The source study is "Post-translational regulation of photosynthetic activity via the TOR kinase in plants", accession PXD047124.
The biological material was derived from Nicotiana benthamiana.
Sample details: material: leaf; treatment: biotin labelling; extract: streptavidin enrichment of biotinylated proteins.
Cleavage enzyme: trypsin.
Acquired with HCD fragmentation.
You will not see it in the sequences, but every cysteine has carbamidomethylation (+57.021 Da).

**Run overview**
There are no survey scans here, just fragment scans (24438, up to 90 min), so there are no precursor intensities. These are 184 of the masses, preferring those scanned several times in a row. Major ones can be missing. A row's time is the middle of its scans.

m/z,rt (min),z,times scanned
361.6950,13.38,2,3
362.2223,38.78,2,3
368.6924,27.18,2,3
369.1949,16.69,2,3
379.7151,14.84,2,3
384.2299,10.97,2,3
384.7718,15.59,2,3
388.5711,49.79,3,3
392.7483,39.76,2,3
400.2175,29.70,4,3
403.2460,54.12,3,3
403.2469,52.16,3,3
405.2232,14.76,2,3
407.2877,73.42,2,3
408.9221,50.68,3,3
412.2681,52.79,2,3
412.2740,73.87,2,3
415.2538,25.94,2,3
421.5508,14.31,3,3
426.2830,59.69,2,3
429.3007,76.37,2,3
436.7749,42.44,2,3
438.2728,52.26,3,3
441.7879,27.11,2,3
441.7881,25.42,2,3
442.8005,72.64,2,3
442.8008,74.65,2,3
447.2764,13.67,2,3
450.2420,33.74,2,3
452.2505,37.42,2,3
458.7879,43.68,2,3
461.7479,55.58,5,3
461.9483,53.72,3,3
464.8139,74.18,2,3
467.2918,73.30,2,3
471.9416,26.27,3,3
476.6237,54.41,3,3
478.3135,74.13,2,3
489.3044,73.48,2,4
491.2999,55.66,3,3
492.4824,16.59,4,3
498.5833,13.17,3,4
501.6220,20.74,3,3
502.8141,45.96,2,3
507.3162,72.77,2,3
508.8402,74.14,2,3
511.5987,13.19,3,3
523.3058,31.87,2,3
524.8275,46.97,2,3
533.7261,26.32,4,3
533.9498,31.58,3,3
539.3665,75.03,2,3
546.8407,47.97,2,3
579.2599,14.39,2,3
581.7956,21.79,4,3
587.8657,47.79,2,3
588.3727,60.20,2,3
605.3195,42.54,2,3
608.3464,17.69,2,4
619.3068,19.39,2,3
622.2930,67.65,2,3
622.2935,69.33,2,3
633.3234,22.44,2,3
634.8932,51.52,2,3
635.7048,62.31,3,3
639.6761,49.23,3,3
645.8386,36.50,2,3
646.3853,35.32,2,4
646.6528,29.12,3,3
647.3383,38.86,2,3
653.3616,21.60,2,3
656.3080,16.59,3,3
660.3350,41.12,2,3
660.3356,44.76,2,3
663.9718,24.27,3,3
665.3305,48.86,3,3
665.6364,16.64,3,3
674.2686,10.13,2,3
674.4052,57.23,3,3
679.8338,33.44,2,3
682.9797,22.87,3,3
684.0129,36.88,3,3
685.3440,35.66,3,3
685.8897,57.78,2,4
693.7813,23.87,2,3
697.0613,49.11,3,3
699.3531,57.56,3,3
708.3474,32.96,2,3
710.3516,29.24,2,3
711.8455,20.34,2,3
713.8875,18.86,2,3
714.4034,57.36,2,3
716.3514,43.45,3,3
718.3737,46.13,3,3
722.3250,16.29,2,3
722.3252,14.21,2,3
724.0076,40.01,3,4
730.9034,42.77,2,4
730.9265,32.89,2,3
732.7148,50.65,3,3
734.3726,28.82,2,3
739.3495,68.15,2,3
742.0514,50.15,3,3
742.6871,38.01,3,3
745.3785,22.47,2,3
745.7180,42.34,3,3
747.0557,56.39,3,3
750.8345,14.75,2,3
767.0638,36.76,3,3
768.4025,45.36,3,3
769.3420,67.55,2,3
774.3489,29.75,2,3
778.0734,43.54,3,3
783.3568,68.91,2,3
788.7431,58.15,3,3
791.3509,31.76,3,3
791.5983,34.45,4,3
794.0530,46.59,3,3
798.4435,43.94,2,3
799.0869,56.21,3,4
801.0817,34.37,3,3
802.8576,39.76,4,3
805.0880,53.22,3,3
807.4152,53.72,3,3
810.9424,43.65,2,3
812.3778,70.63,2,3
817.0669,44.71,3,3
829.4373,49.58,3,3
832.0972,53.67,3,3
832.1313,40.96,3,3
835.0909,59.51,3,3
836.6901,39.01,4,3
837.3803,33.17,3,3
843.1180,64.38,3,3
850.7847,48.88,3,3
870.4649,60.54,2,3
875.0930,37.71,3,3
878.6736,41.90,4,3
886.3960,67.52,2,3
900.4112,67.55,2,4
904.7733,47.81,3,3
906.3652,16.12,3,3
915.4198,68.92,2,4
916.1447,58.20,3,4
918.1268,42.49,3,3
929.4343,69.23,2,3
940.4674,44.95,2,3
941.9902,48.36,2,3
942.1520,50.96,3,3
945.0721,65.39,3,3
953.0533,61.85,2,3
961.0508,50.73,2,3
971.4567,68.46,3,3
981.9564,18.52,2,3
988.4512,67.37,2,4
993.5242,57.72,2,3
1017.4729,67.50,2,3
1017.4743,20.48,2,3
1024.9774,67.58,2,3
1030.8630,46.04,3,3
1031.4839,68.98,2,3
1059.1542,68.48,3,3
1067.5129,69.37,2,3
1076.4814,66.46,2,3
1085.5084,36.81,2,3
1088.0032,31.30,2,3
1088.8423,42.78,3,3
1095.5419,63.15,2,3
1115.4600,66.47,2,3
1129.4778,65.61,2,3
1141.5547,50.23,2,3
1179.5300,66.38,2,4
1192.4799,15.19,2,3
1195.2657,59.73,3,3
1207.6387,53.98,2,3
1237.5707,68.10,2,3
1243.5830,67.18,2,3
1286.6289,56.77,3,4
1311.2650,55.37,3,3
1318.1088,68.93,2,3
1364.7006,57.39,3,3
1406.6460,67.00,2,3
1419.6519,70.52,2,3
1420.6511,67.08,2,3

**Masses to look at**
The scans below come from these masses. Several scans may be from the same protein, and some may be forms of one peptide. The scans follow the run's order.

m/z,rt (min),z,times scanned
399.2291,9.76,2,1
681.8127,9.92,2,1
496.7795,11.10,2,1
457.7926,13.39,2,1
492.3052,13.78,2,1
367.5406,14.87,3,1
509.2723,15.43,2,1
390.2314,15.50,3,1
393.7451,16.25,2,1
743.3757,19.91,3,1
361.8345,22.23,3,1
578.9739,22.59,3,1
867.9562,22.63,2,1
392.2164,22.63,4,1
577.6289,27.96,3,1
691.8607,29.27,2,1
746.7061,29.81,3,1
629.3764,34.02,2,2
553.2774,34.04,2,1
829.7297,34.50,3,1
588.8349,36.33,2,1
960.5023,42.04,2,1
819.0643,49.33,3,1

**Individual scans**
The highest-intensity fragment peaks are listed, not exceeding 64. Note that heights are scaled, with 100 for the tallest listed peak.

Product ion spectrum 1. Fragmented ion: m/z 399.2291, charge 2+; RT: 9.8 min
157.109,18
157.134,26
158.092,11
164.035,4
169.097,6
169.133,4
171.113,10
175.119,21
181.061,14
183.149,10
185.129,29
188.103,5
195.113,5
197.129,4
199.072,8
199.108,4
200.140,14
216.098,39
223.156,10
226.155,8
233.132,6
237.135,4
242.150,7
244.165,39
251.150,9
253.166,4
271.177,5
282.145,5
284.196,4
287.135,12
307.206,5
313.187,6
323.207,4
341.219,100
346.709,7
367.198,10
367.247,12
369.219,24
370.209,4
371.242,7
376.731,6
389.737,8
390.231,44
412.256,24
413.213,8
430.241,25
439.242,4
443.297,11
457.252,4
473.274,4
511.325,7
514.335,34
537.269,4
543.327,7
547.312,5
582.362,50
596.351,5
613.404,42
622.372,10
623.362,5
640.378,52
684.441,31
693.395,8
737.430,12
Best match: SQAVAPPK, 99%
Annotated peaks:
a2	188.103
b2-NH3	199.072
b2	216.098
y2-H2O	226.155
internal AVA	242.150
y2	244.165
b3	287.135
y3-H2O	323.207
y3	341.219
internal QAVA	370.209
y4	412.256
y5	511.325
b6-NH3	537.269
y6	582.362
y7-NH3	693.395
Further peaks fit a co-eluting peptide: AIVAAKPK (2+, m/z 399.27): b2 185.129, b3 284.196, y4 443.297, y5 514.335, y6 613.404

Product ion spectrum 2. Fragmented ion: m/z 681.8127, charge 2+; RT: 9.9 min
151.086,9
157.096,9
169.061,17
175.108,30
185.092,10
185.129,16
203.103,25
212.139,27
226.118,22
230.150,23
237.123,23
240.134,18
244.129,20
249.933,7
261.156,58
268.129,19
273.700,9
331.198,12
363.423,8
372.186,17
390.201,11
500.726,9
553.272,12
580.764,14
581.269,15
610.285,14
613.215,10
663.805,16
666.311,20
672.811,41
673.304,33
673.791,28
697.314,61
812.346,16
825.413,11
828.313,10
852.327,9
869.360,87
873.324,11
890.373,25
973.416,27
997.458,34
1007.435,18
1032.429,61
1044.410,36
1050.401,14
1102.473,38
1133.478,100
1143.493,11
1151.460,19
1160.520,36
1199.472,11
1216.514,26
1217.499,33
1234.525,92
Best match: KTSYGESGYENK, 99%
Annotated peaks:
b2-H2O	212.139
b2	230.150
y2-NH3	244.129
y2	261.156
y3-H2O	372.186
y3	390.201
y5	610.285
b6	666.311
parent-H2O^2	672.811
parent-NH3^2	673.304
y6	697.314
b10	1102.473
y10	1133.478
b11	1216.514
y11-NH3	1217.499
y11	1234.525

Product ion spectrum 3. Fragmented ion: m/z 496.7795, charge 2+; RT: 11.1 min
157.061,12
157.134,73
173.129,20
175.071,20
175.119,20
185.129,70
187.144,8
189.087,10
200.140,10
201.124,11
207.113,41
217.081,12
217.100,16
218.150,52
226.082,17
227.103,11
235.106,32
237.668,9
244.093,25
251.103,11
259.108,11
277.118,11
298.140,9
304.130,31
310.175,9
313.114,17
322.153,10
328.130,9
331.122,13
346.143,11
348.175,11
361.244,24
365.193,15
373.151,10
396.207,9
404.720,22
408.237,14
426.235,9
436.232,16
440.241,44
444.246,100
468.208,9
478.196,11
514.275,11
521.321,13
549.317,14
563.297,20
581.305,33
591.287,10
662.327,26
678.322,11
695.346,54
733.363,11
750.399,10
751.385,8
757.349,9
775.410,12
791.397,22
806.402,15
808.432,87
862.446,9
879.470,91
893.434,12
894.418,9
Best match: IALNHPEAK, 99%
Annotated peaks:
a2	157.134
b2	185.129
y2-H2O	200.140
y2-NH3	201.124
y2	218.150
internal PE	227.103
internal PEA	298.140
y6^2	348.175
internal LNH	365.193
y7-NH3^2	396.207
y7^2	404.720
y4-H2O	426.235
internal ALNH	436.232
y8^2	440.241
y4	444.246
a5	521.321
b5	549.317
y5-H2O	563.297
y5	581.305
y6-NH3	678.322
y6	695.346
b7	775.410
y7	808.432
y8-NH3	862.446
y8	879.470

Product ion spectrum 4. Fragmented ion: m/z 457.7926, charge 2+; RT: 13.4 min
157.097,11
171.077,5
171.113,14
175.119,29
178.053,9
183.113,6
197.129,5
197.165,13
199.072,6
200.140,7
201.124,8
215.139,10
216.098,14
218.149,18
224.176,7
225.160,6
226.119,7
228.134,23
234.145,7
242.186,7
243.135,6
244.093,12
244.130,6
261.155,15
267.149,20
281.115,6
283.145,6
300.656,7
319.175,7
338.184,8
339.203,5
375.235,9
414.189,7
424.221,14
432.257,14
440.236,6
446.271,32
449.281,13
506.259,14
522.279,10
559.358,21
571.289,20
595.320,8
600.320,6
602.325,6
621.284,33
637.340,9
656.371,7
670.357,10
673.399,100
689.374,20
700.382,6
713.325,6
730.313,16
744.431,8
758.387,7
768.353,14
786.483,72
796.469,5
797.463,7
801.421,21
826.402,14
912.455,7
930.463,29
Best match: KLNIAVTR, 99%
Annotated peaks:
y1	175.119
b2-H2O	224.176
b2-NH3	225.160
b2	242.186
b3-NH3	339.203
y3	375.235
y4	446.271
parent-NH3^2	449.281
y5	559.358
y6-NH3	656.371
y6	673.399
y7	786.483

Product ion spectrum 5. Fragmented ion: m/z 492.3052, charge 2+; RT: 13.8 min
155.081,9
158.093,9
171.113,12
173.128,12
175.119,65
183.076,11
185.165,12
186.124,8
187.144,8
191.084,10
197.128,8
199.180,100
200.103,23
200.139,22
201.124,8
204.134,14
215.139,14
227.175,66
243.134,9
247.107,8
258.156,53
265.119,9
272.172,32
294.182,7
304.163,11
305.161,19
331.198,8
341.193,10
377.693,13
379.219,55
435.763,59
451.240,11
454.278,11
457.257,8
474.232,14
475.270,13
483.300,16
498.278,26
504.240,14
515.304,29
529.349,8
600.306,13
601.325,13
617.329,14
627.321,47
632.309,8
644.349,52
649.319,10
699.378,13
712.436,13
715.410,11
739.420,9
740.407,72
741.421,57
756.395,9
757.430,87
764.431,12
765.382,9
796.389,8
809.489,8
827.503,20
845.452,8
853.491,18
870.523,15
Best match: LLIESRPR, 99%
Annotated peaks:
y1-NH3	158.093
y1	175.119
a2	199.180
internal IE-CO	215.139
b2	227.175
internal IE	243.134
y4^2	258.156
y2	272.172
internal SRP	341.193
y6^2	379.219
y7^2	435.763
parent-H2O^2	483.300
y4-NH3	498.278
y4	515.304
y5-NH3	627.321
y5	644.349
b6	712.436
y6-H2O	739.420
y6-NH3	740.407
y6	757.430
b7	809.489
y7-NH3	853.491
y7	870.523

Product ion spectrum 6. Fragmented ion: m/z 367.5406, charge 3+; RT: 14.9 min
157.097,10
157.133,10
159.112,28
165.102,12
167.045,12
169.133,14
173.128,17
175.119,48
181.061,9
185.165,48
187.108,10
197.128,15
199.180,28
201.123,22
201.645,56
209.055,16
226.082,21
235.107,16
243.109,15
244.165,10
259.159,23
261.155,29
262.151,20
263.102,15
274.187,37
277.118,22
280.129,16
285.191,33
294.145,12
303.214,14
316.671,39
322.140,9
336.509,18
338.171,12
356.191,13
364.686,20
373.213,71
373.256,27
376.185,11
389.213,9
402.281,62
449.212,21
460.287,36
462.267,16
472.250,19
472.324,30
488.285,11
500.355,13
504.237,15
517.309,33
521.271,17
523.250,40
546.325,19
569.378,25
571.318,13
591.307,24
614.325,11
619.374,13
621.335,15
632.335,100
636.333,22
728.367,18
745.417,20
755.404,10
Best match: NQLIDDVRK, 99%
Annotated peaks:
y3^2	201.645
b2-NH3	226.082
b2	243.109
y4^2	259.159
y2	303.214
y5^2	316.671
b3	356.191
y6^2	373.213
y3	402.281
y4	517.309
y5-H2O	614.325
y5	632.335
y6	745.417

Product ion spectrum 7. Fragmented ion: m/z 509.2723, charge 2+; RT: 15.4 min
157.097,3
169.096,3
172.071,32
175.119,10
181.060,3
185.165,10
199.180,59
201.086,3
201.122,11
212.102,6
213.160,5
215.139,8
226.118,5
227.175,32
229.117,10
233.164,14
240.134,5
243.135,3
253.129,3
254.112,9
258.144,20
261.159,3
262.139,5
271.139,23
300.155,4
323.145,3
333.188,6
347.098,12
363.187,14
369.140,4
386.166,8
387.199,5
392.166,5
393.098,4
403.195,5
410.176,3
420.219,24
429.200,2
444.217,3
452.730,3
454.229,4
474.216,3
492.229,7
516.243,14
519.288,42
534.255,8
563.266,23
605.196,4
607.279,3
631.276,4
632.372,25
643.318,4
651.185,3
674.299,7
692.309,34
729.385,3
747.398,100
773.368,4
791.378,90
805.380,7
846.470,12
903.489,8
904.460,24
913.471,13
Best match: NGVDIVSGTR, 99%
Annotated peaks:
b2	172.071
y1	175.119
b3-H2O	253.129
b3-NH3	254.112
b3	271.139
y3	333.188
b4-NH3	369.140
b4	386.166
y4-NH3	403.195
y4	420.219
y5	519.288
y6	632.372
y7-H2O	729.385
y7	747.398
y8	846.470
y9	903.489

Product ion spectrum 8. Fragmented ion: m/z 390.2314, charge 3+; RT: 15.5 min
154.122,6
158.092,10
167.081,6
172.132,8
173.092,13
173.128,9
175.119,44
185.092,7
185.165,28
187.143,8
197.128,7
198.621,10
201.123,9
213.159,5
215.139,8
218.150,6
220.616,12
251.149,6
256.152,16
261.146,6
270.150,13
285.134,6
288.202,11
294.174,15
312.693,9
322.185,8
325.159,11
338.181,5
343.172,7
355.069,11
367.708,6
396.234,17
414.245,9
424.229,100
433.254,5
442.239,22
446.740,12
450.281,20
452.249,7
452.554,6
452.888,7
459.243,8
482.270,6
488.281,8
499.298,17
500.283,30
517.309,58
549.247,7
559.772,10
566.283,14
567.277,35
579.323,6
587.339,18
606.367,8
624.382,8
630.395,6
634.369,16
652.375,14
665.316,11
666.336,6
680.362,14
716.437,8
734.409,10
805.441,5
Best match: EGRVPLQTIR, 99%
Annotated peaks:
y1-NH3	158.092
y1	175.119
internal TI-CO	187.143
internal VP	197.128
internal TI	215.139
b5-H2O^2	261.146
b5^2	270.150
y2	288.202
b3-H2O	325.159
b3	343.172
a4	414.245
b4-H2O	424.229
b4	442.239
y4-H2O	499.298
y4-NH3	500.283
y4	517.309
a6	624.382
y5	630.395
b6-H2O	634.369
b6	652.375

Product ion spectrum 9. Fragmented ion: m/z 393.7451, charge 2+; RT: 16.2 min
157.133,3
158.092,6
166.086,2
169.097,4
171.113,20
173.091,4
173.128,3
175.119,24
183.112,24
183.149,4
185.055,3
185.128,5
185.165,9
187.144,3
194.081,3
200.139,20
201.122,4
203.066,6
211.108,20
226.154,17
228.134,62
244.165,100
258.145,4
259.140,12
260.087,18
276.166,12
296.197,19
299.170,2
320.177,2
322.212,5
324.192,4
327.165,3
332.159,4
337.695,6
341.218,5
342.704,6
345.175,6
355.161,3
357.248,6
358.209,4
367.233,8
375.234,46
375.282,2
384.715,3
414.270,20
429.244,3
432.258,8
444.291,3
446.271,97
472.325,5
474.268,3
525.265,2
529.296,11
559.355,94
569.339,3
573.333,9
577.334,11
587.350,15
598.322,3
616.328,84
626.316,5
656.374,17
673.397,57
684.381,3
Against scan 4, this peptide measures about 128.10 Da lighter. Shared peaks include that scan's y1, y3, y4, y5 and y6.
Best match: LNIAVTR, 99%
Annotated peaks:
internal IA-CO	157.133
y1-NH3	158.092
internal VT-CO	173.128
y1	175.119
internal VT-H2O	183.112
internal IA	185.128
a2	200.139
internal VT	201.122
b2-NH3	211.108
b2	228.134
y2-NH3	259.140
y2	276.166
internal NIA	299.170
b3-NH3	324.192
b3	341.218
y3-NH3	358.209
y3	375.234
y4-NH3	429.244
y4	446.271
y5	559.355
y6-NH3	656.374
y6	673.397
Further peaks fit a co-eluting peptide: GLSDGLPK (2+, m/z 393.72): b2 171.113, y2 244.165, b3 258.145, y3 357.248, y4 414.270, y5 529.296, y6 616.328

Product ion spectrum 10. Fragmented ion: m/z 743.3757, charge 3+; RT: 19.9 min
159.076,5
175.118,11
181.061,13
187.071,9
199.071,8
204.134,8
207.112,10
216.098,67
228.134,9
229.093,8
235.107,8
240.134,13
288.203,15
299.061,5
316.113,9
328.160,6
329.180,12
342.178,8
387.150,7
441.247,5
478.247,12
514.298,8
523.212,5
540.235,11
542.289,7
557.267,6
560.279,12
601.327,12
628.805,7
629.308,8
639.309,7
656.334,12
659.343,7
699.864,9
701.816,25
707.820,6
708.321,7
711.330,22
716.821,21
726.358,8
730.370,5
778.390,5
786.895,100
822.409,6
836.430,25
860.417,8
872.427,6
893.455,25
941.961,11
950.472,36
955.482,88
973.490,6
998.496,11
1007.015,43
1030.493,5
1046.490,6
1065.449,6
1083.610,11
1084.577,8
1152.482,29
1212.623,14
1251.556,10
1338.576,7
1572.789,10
Best match: SQLNNVSSSVEKPQESPELR, 99%
Annotated peaks:
y1	175.118
b2-NH3	199.071
b2	216.098
internal LN	228.134
internal NN	229.093
y2	288.203
internal NNV	328.160
b3	329.180
internal LNN	342.178
internal LNNV	441.247
y8^2	478.247
y4	514.298
b5-NH3	540.235
y9^2	542.289
b5	557.267
y5	601.327
b12-NH3^2	628.805
b12-NH3^2 M+1	629.308
b6-NH3	639.309
b6	656.334
y12^2	699.864
y6	730.370
y14-NH3^2	778.390
y14^2	786.895
y15^2	836.430
y16^2	893.455
y17-NH3^2	941.961
y17^2	950.472
y8	955.482
b10-H2O	998.496
y18^2	1007.015
y10	1212.623
y14	1572.789

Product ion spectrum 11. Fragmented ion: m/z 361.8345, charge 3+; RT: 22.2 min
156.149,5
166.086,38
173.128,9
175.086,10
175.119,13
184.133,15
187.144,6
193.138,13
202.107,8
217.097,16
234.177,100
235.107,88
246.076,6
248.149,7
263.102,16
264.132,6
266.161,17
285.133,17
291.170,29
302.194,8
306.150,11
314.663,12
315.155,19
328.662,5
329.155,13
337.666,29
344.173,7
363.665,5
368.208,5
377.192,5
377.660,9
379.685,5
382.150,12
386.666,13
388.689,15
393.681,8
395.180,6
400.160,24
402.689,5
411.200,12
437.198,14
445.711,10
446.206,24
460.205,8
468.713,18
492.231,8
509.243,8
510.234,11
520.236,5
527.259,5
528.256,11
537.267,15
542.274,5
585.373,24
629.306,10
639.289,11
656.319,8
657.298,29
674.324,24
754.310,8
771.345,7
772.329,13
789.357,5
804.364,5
Best match: FDFHKENF, 99%
Annotated peaks:
y1	166.086
a2	235.107
b2	263.102
y5-H2O^2	328.662
y5^2	337.666
b6-H2O^2	393.681
internal DFH	400.160
b6^2	402.689
y6^2	411.200
y7-NH3^2	460.205
y7^2	468.713
internal HKEN	509.243
y4-NH3	520.236
internal DFHK	528.256
y4	537.267
internal FHKE	542.274
y5-H2O	656.319
y5-NH3	657.298
y5	674.324
b6	804.364

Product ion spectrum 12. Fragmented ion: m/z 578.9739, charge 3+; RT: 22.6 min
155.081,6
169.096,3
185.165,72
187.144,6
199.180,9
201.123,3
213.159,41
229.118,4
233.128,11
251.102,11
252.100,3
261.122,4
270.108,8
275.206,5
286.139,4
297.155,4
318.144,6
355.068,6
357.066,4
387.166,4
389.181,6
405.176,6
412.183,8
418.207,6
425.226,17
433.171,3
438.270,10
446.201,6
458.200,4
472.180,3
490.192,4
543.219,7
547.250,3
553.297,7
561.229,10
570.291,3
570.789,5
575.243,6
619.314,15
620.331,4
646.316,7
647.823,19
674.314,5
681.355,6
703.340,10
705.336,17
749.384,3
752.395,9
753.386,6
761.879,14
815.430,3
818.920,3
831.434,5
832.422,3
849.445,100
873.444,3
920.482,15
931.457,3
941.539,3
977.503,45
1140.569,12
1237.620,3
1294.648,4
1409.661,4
Best match: VLIDGPYGAPAQDYKK, 99%
Annotated peaks:
internal GP	155.081
internal AP	169.096
a2	185.165
internal ID-CO	201.123
b2	213.159
internal ID	229.118
internal PY-CO	233.128
internal PY	261.122
internal DGP	270.108
y2	275.206
internal IDG	286.139
internal PAQ	297.155
internal GPY	318.144
internal PYGA	389.181
internal PAQD	412.183
y7^2	425.226
internal DGPY	433.171
y3	438.270
y4	553.297
y10^2	570.789
internal PAQDY	575.243
y11^2	619.314
y12^2	647.823
y5	681.355
internal PAQDYK	703.340
y13^2	705.336
y6	752.395
y14^2	761.879
b8	815.430
y7-H2O	831.434
y7-NH3	832.422
y7	849.445
y8	920.482
y9	977.503
y10	1140.569
y11	1237.620
y12	1294.648
y13	1409.661

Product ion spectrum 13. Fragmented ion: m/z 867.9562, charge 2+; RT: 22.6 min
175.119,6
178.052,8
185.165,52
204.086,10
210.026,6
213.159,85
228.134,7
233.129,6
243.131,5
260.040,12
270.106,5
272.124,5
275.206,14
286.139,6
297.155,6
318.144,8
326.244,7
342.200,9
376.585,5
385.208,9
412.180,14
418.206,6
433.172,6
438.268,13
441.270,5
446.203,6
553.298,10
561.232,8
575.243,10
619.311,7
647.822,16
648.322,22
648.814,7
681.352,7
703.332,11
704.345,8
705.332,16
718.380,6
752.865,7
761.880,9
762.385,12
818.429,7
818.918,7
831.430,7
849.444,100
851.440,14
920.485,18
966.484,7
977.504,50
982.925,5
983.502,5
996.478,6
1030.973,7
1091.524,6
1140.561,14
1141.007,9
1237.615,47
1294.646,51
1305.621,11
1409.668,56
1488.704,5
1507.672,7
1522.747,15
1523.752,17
The same neutral mass as scan 12, in a different charge state and at about the same time. Shared peaks include that scan's y10, y11, y11^2, y12, y12^2, y13, y13^2 and y14^2.
Best match: VLIDGPYGAPAQDYKK, 99%
Annotated peaks:
a2	185.165
b2	213.159
internal DGP	270.106
y2	275.206
internal IDG	286.139
internal PAQ	297.155
internal GPY	318.144
b3	326.244
internal LID	342.200
internal PAQD	412.180
internal DGPY	433.172
y3	438.268
b4	441.270
y4	553.298
internal PAQDY	575.243
y11^2	619.311
y12^2	647.822
y12^2 M+1	648.322
y5	681.352
y13^2	705.332
y14-H2O^2	752.865
y14^2	761.880
y14^2 M+1	762.385
y15^2	818.429
y7-H2O	831.430
y7	849.444
y8	920.485
y9	977.504
y10	1140.561
y11	1237.615
y12	1294.646
y13	1409.668
y14	1522.747
y14 M+1	1523.752

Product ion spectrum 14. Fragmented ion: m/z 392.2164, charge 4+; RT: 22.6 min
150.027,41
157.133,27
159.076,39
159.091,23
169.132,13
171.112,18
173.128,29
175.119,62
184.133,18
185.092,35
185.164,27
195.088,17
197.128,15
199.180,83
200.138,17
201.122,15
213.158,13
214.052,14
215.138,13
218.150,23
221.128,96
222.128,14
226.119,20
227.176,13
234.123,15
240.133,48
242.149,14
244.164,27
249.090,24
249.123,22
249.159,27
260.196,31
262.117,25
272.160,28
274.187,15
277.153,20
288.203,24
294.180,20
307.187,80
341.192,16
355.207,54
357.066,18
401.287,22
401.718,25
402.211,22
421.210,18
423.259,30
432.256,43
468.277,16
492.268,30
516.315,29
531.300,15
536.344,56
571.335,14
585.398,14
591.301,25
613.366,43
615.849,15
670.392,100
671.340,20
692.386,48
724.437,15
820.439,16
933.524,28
Best match: SALITM[Oxidation]LQSLHHAK, 99%
Annotated peaks:
b2	159.076
y2-H2O	200.138
y2-NH3	201.122
y2	218.150
a3	244.164
b3	272.160
y3	355.207
y7-H2O^2	401.718
y7-NH3^2	402.211
b5-H2O	468.277
y4	492.268
y10^2	591.301
y6	692.386
y7	820.439
y8	933.524

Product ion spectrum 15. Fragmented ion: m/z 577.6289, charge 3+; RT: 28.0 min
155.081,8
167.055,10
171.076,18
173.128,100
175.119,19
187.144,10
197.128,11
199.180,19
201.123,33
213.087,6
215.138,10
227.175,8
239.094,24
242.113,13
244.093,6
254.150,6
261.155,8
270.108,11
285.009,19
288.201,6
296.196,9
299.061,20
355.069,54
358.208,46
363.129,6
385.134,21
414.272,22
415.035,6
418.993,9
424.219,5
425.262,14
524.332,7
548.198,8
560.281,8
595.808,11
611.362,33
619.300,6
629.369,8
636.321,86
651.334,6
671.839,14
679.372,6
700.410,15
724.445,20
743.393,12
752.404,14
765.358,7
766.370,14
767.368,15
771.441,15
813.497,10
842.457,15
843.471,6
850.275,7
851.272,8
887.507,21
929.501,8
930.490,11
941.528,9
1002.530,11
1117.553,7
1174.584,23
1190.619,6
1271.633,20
Best match: SITSAPGDDYLSVHIR, 99%
Annotated peaks:
internal PG	155.081
a2	173.128
y1	175.119
internal IT-CO	187.144
internal IT-H2O	197.128
b2	201.123
internal IT	215.138
internal PGD	270.108
y2	288.201
internal PGDD	385.134
y3	425.262
y4	524.332
internal PGDDY	548.198
y5	611.362
y11^2	636.321
y12^2	671.839
y6	724.445
y7	887.507
y8	1002.530
y9	1117.553
y10	1174.584
y11	1271.633

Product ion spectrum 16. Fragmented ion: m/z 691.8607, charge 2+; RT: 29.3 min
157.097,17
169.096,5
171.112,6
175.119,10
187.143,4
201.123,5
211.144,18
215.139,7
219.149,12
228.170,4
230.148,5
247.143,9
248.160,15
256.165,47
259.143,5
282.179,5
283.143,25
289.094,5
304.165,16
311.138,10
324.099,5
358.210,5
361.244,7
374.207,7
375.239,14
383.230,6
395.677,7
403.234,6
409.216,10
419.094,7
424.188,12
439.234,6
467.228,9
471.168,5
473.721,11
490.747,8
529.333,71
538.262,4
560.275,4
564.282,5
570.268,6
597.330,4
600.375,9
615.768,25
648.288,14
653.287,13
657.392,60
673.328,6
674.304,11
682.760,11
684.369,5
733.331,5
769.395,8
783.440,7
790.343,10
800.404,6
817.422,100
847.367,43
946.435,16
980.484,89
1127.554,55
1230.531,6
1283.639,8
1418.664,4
Best match: VGVFYCGAPALTK, 99%
Annotated peaks:
b2	157.097
internal AP	169.096
internal LT-CO	187.143
internal LT	215.139
internal VF-CO	219.149
a3	228.170
y2-H2O	230.148
internal VF	247.143
y2	248.160
b3	256.165
internal PAL	282.179
internal FY-CO	283.143
internal CGA	289.094
internal GVF	304.165
internal FY	311.138
internal YC	324.099
y3	361.244
a4	375.239
internal PALT	383.230
b4	403.234
y8^2	409.216
internal GVFY	467.228
internal FYC	471.168
y9^2	490.747
y5	529.333
y10^2	564.282
y6	600.375
y7	657.392
y8-NH3	800.404
y8	817.422
y9	980.484
y10	1127.554
y12	1283.639

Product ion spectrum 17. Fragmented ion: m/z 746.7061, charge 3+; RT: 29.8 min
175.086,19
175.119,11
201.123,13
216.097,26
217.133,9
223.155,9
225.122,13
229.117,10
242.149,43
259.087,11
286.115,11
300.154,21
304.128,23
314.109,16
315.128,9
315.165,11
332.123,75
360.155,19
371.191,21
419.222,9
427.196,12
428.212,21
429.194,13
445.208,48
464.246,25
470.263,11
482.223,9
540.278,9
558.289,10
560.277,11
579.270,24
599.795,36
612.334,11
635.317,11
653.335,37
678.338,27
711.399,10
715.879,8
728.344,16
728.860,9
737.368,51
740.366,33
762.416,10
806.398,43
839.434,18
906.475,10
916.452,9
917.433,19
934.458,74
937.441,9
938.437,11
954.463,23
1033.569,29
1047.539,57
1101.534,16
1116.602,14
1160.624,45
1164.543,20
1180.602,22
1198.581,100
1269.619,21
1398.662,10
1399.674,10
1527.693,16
Best match: IQADIAVEEAPFDVSPHSANK, 75%
Annotated peaks:
b2-NH3	225.122
b2	242.149
internal ADI	300.154
internal QAD	315.128
y3-NH3	315.165
internal PFD	360.155
internal ADIA	371.191
y4	419.222
b4	428.212
internal AVEE	429.194
internal EAPF	445.208
y11^2	599.795
b6	612.334
y12^2	635.317
y6	653.335
b7	711.399
y7	740.366
y8	839.434
y9-NH3	937.441
y9-NH3 M+1	938.437
y9	954.463
y10	1101.534
y11	1198.581
y12	1269.619
y13	1398.662
b13	1399.674
y14	1527.693

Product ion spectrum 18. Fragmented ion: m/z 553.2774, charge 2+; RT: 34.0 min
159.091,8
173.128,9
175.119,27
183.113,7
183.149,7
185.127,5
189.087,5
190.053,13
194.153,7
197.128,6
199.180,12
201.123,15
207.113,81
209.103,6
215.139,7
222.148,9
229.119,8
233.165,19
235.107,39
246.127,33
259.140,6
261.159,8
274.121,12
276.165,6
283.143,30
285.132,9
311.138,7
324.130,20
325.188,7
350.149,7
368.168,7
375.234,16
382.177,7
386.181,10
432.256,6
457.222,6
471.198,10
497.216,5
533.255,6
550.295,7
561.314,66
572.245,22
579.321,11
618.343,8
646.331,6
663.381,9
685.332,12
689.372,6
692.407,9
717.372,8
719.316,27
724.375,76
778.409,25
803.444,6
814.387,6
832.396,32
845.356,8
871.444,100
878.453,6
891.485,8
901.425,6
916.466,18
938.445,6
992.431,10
Best match: AYFYWVTR, 99%
Annotated peaks:
Imm-W	159.091
internal VT-CO	173.128
y1	175.119
internal VT-H2O	183.113
internal VT	201.123
a2	207.113
b2	235.107
y2-NH3	259.140
y2	276.165
internal YF-CO	283.143
internal YF	311.138
internal YW	350.149
y3	375.234
b3	382.177
internal FYW	497.216
y4	561.314
y5	724.375
y6	871.444

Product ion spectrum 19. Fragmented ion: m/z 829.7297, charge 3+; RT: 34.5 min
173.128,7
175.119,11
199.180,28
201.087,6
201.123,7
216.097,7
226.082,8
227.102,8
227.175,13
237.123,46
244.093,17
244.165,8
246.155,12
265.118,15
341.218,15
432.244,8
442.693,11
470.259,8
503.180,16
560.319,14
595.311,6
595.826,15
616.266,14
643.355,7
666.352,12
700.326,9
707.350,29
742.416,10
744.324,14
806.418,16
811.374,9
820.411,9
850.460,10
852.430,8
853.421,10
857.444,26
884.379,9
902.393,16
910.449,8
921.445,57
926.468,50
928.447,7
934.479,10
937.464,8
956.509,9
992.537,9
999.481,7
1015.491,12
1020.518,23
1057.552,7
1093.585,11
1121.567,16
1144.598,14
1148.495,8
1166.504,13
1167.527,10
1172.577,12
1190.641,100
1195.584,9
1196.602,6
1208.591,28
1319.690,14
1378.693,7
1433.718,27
Best match: TYPEEM[Oxidation]IQTGISTVDVM[Oxidation]NSIAR, 99%
Annotated peaks:
y1	175.119
a2	237.123
y2	246.155
b2	265.118
internal PEEM[Oxidation]	503.180
y5	560.319
internal PEEM[Oxidation]I	616.266
y6-CH4SO	643.355
y6	707.350
y7-CH4SO	742.416
internal PEEM[Oxidation]IQ	744.324
y7	806.418
y16-NH3^2	852.430
y8-CH4SO	857.444
y8	921.445
y9-CH4SO	956.509
y9	1020.518
y10	1121.567
y11-CH4SO	1144.598
b10-H2O	1148.495
b10	1166.504
y11	1208.591
y13	1378.693

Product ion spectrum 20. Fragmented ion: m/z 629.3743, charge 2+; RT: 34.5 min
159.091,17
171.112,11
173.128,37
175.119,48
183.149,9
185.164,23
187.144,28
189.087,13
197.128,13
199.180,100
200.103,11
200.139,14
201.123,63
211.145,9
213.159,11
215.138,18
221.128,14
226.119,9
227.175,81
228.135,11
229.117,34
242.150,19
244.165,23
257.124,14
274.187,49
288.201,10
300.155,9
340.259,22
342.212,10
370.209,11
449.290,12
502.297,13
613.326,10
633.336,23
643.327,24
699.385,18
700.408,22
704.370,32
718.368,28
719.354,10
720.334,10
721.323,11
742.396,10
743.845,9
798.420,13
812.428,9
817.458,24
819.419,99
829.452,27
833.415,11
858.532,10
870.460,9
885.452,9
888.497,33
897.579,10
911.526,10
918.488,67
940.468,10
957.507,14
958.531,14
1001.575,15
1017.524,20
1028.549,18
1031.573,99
Best match: LILVTTDLDVR, 99%
Annotated peaks:
internal VT-CO	173.128
y1	175.119
internal LV-CO	185.164
a2	199.180
internal VT	201.123
internal LV	213.159
b2	227.175
internal DL	229.117
y2	274.187
b3	340.259
y4	502.297
y6	718.368
y7	819.419
y8	918.488
y9	1031.573

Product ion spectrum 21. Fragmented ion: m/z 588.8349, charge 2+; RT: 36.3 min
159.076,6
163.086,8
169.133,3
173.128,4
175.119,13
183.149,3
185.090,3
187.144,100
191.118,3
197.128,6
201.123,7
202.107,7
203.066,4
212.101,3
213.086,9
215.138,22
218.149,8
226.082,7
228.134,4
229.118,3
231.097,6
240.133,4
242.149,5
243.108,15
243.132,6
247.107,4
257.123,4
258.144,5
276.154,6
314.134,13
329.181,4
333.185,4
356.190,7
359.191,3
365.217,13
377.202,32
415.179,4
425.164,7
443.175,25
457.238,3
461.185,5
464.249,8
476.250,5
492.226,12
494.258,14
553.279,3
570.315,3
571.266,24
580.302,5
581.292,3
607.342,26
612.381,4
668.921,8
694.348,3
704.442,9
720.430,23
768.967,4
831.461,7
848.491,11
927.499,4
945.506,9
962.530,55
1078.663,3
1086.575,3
Best match: TLNQLLEFAK, 99%
Annotated peaks:
a2	187.144
b2-H2O	197.128
y2-NH3	201.123
b2	215.138
y2	218.149
internal LN	228.134
internal QL	242.149
internal NQ	243.108
internal LE	243.132
b3	329.181
internal LNQ	356.190
y3	365.217
b4	457.238
y4-H2O	476.250
y4	494.258
b5	570.315
y5	607.342
y6	720.430
y7-NH3	831.461
y7	848.491
y8-NH3	945.506
y8	962.530

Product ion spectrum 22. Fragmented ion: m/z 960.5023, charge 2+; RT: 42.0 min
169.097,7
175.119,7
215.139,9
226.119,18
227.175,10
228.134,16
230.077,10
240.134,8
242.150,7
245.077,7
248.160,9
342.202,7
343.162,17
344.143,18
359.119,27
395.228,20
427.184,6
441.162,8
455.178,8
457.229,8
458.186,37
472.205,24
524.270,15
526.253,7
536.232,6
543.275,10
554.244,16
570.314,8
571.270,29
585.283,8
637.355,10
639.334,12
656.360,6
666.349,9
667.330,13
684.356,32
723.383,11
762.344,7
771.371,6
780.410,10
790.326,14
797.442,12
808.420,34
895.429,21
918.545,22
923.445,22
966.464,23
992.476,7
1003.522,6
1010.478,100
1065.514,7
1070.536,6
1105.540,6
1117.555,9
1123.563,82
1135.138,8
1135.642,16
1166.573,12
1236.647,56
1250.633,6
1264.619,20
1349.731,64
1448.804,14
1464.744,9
Best match: INDEVLLLSDGNLEFTK, 99%
Annotated peaks:
internal LL	227.175
b2	228.134
internal ND	230.077
internal DE	245.077
y2	248.160
internal EVL	342.202
b3	343.162
internal DEV	344.143
internal NDE	359.119
y3	395.228
b4-NH3	455.178
internal DEVL	457.229
internal NDEV	458.186
b4	472.205
y4	524.270
a5	543.275
b5-NH3	554.244
b5	571.270
y5	637.355
a6	656.360
b6-H2O	666.349
b6-NH3	667.330
b6	684.356
b7-NH3	780.410
b7	797.442
y7	808.420
y8	923.445
y9-H2O	992.476
y9	1010.478
y10	1123.563
y11	1236.647
y12	1349.731
y13	1448.804

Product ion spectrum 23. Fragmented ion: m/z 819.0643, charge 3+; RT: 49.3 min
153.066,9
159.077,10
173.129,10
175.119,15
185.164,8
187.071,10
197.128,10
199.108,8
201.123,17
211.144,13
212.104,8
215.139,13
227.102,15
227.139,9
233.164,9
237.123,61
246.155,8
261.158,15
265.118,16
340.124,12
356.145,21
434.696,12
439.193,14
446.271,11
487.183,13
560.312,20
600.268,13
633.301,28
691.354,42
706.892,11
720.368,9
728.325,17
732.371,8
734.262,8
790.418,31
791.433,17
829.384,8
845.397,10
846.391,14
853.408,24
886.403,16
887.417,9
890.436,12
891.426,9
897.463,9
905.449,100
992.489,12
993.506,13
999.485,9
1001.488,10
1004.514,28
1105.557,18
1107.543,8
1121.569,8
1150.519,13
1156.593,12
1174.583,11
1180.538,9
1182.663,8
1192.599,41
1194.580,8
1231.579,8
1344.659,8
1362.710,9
Against scan 19, the neutral mass is about 32.00 Da lighter. The peaks in common include scan 19's b2, y1, y2 and y5.
Best match: TYPEEMIQTGISTVDVMNSIAR, 99%
Annotated peaks:
internal TG	159.077
internal IS-CO	173.129
y1	175.119
internal PE-CO	199.108
internal IS	201.123
internal PE	227.102
a2	237.123
y2	246.155
b2	265.118
internal PEE	356.145
y4	446.271
internal PEEM	487.183
y5	560.312
internal PEEMI	600.268
y6	691.354
internal PEEMIQ	728.325
y14^2	732.371
y7	790.418
y8	905.449
y9	1004.514
y10	1105.557
b10	1150.519
y11-H2O	1174.583
y11	1192.599
y13	1362.710

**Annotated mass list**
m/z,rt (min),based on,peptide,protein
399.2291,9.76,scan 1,SQAVAPPK,Dentin sialophosphoprotein (A0A1U7X9S0)
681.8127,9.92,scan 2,KTSYGESGYENK,a variant or close relative of Stress protein DDR48-like (A0A1U7V0I2)
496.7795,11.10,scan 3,IALNHPEAK,NbrbohB
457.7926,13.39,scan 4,KLNIAVTR,rps3
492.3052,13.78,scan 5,LLIESRPR,rps3
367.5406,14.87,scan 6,NQLIDDVRK,"6-phosphogluconate dehydrogenase, decarboxylating (A0A1U7W529)"
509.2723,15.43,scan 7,NGVDIVSGTR,NbrbohB
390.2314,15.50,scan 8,EGRVPLQTIR,rps3
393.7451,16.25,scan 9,LNIAVTR,rps3
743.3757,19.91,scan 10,SQLNNVSSSVEKPQESPELR,Dentin sialophosphoprotein (A0A1U7X9S0)
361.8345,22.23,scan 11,FDFHKENF,NbrbohB
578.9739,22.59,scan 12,VLIDGPYGAPAQDYKK,NbrbohB
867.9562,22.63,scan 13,VLIDGPYGAPAQDYKK,NbrbohB
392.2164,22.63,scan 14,SALITM[Oxidation]LQSLHHAK,NbrbohB
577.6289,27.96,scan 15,SITSAPGDDYLSVHIR,NbrbohB
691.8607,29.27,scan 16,VGVFYCGAPALTK,NbrbohB
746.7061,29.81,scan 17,IQADIAVEEAPFDVSPHSANK (uncertain),-
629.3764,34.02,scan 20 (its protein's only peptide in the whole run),LILVTTDLDVR,Trafficking protein particle complex subunit 2-like protein (A0A1U7W0Y9) (rests on one peptide)
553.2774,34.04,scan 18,AYFYWVTR,NbrbohB
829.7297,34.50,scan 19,TYPEEM[Oxidation]IQTGISTVDVM[Oxidation]NSIAR,Vacuolar proton pump subunit B (A0A1S4B8V7)
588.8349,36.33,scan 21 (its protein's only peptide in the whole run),TLNQLLEFAK,AMP deaminase (A0A1U7V7L0) (rests on one peptide)
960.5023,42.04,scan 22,INDEVLLLSDGNLEFTK,a variant or close relative of Glutaredoxin-dependent peroxiredoxin (A0A1U7VYZ2)
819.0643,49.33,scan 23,TYPEEMIQTGISTVDVMNSIAR,Vacuolar proton pump subunit B (A0A1S4B8V7)

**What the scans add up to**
- Scans 1 and 10: 2 peptides of Dentin sialophosphoprotein (LOC104232231, A0A1U7X9S0, Nicotiana sylvestris). These scans cover residues 846-873 of its 1142 residues.
- Scans 3, 7, 11, 12, 13, 14, 15, 16 and 18: 8 peptides of Respiratory burst oxidase homolog (NbrbohB, Q84KK7, Nicotiana benthamiana). These scans cover residues 657-672, 716-731, 806-813, 854-877, 894-915 and 932-939 of its 939 residues.
- Scans 4, 5, 8 and 9: 4 peptides of Small ribosomal subunit protein uS3c (rps3, Q3C1L6, Nicotiana sylvestris). These scans cover residues 83-90, 109-116 and 181-190 of its 218 residues.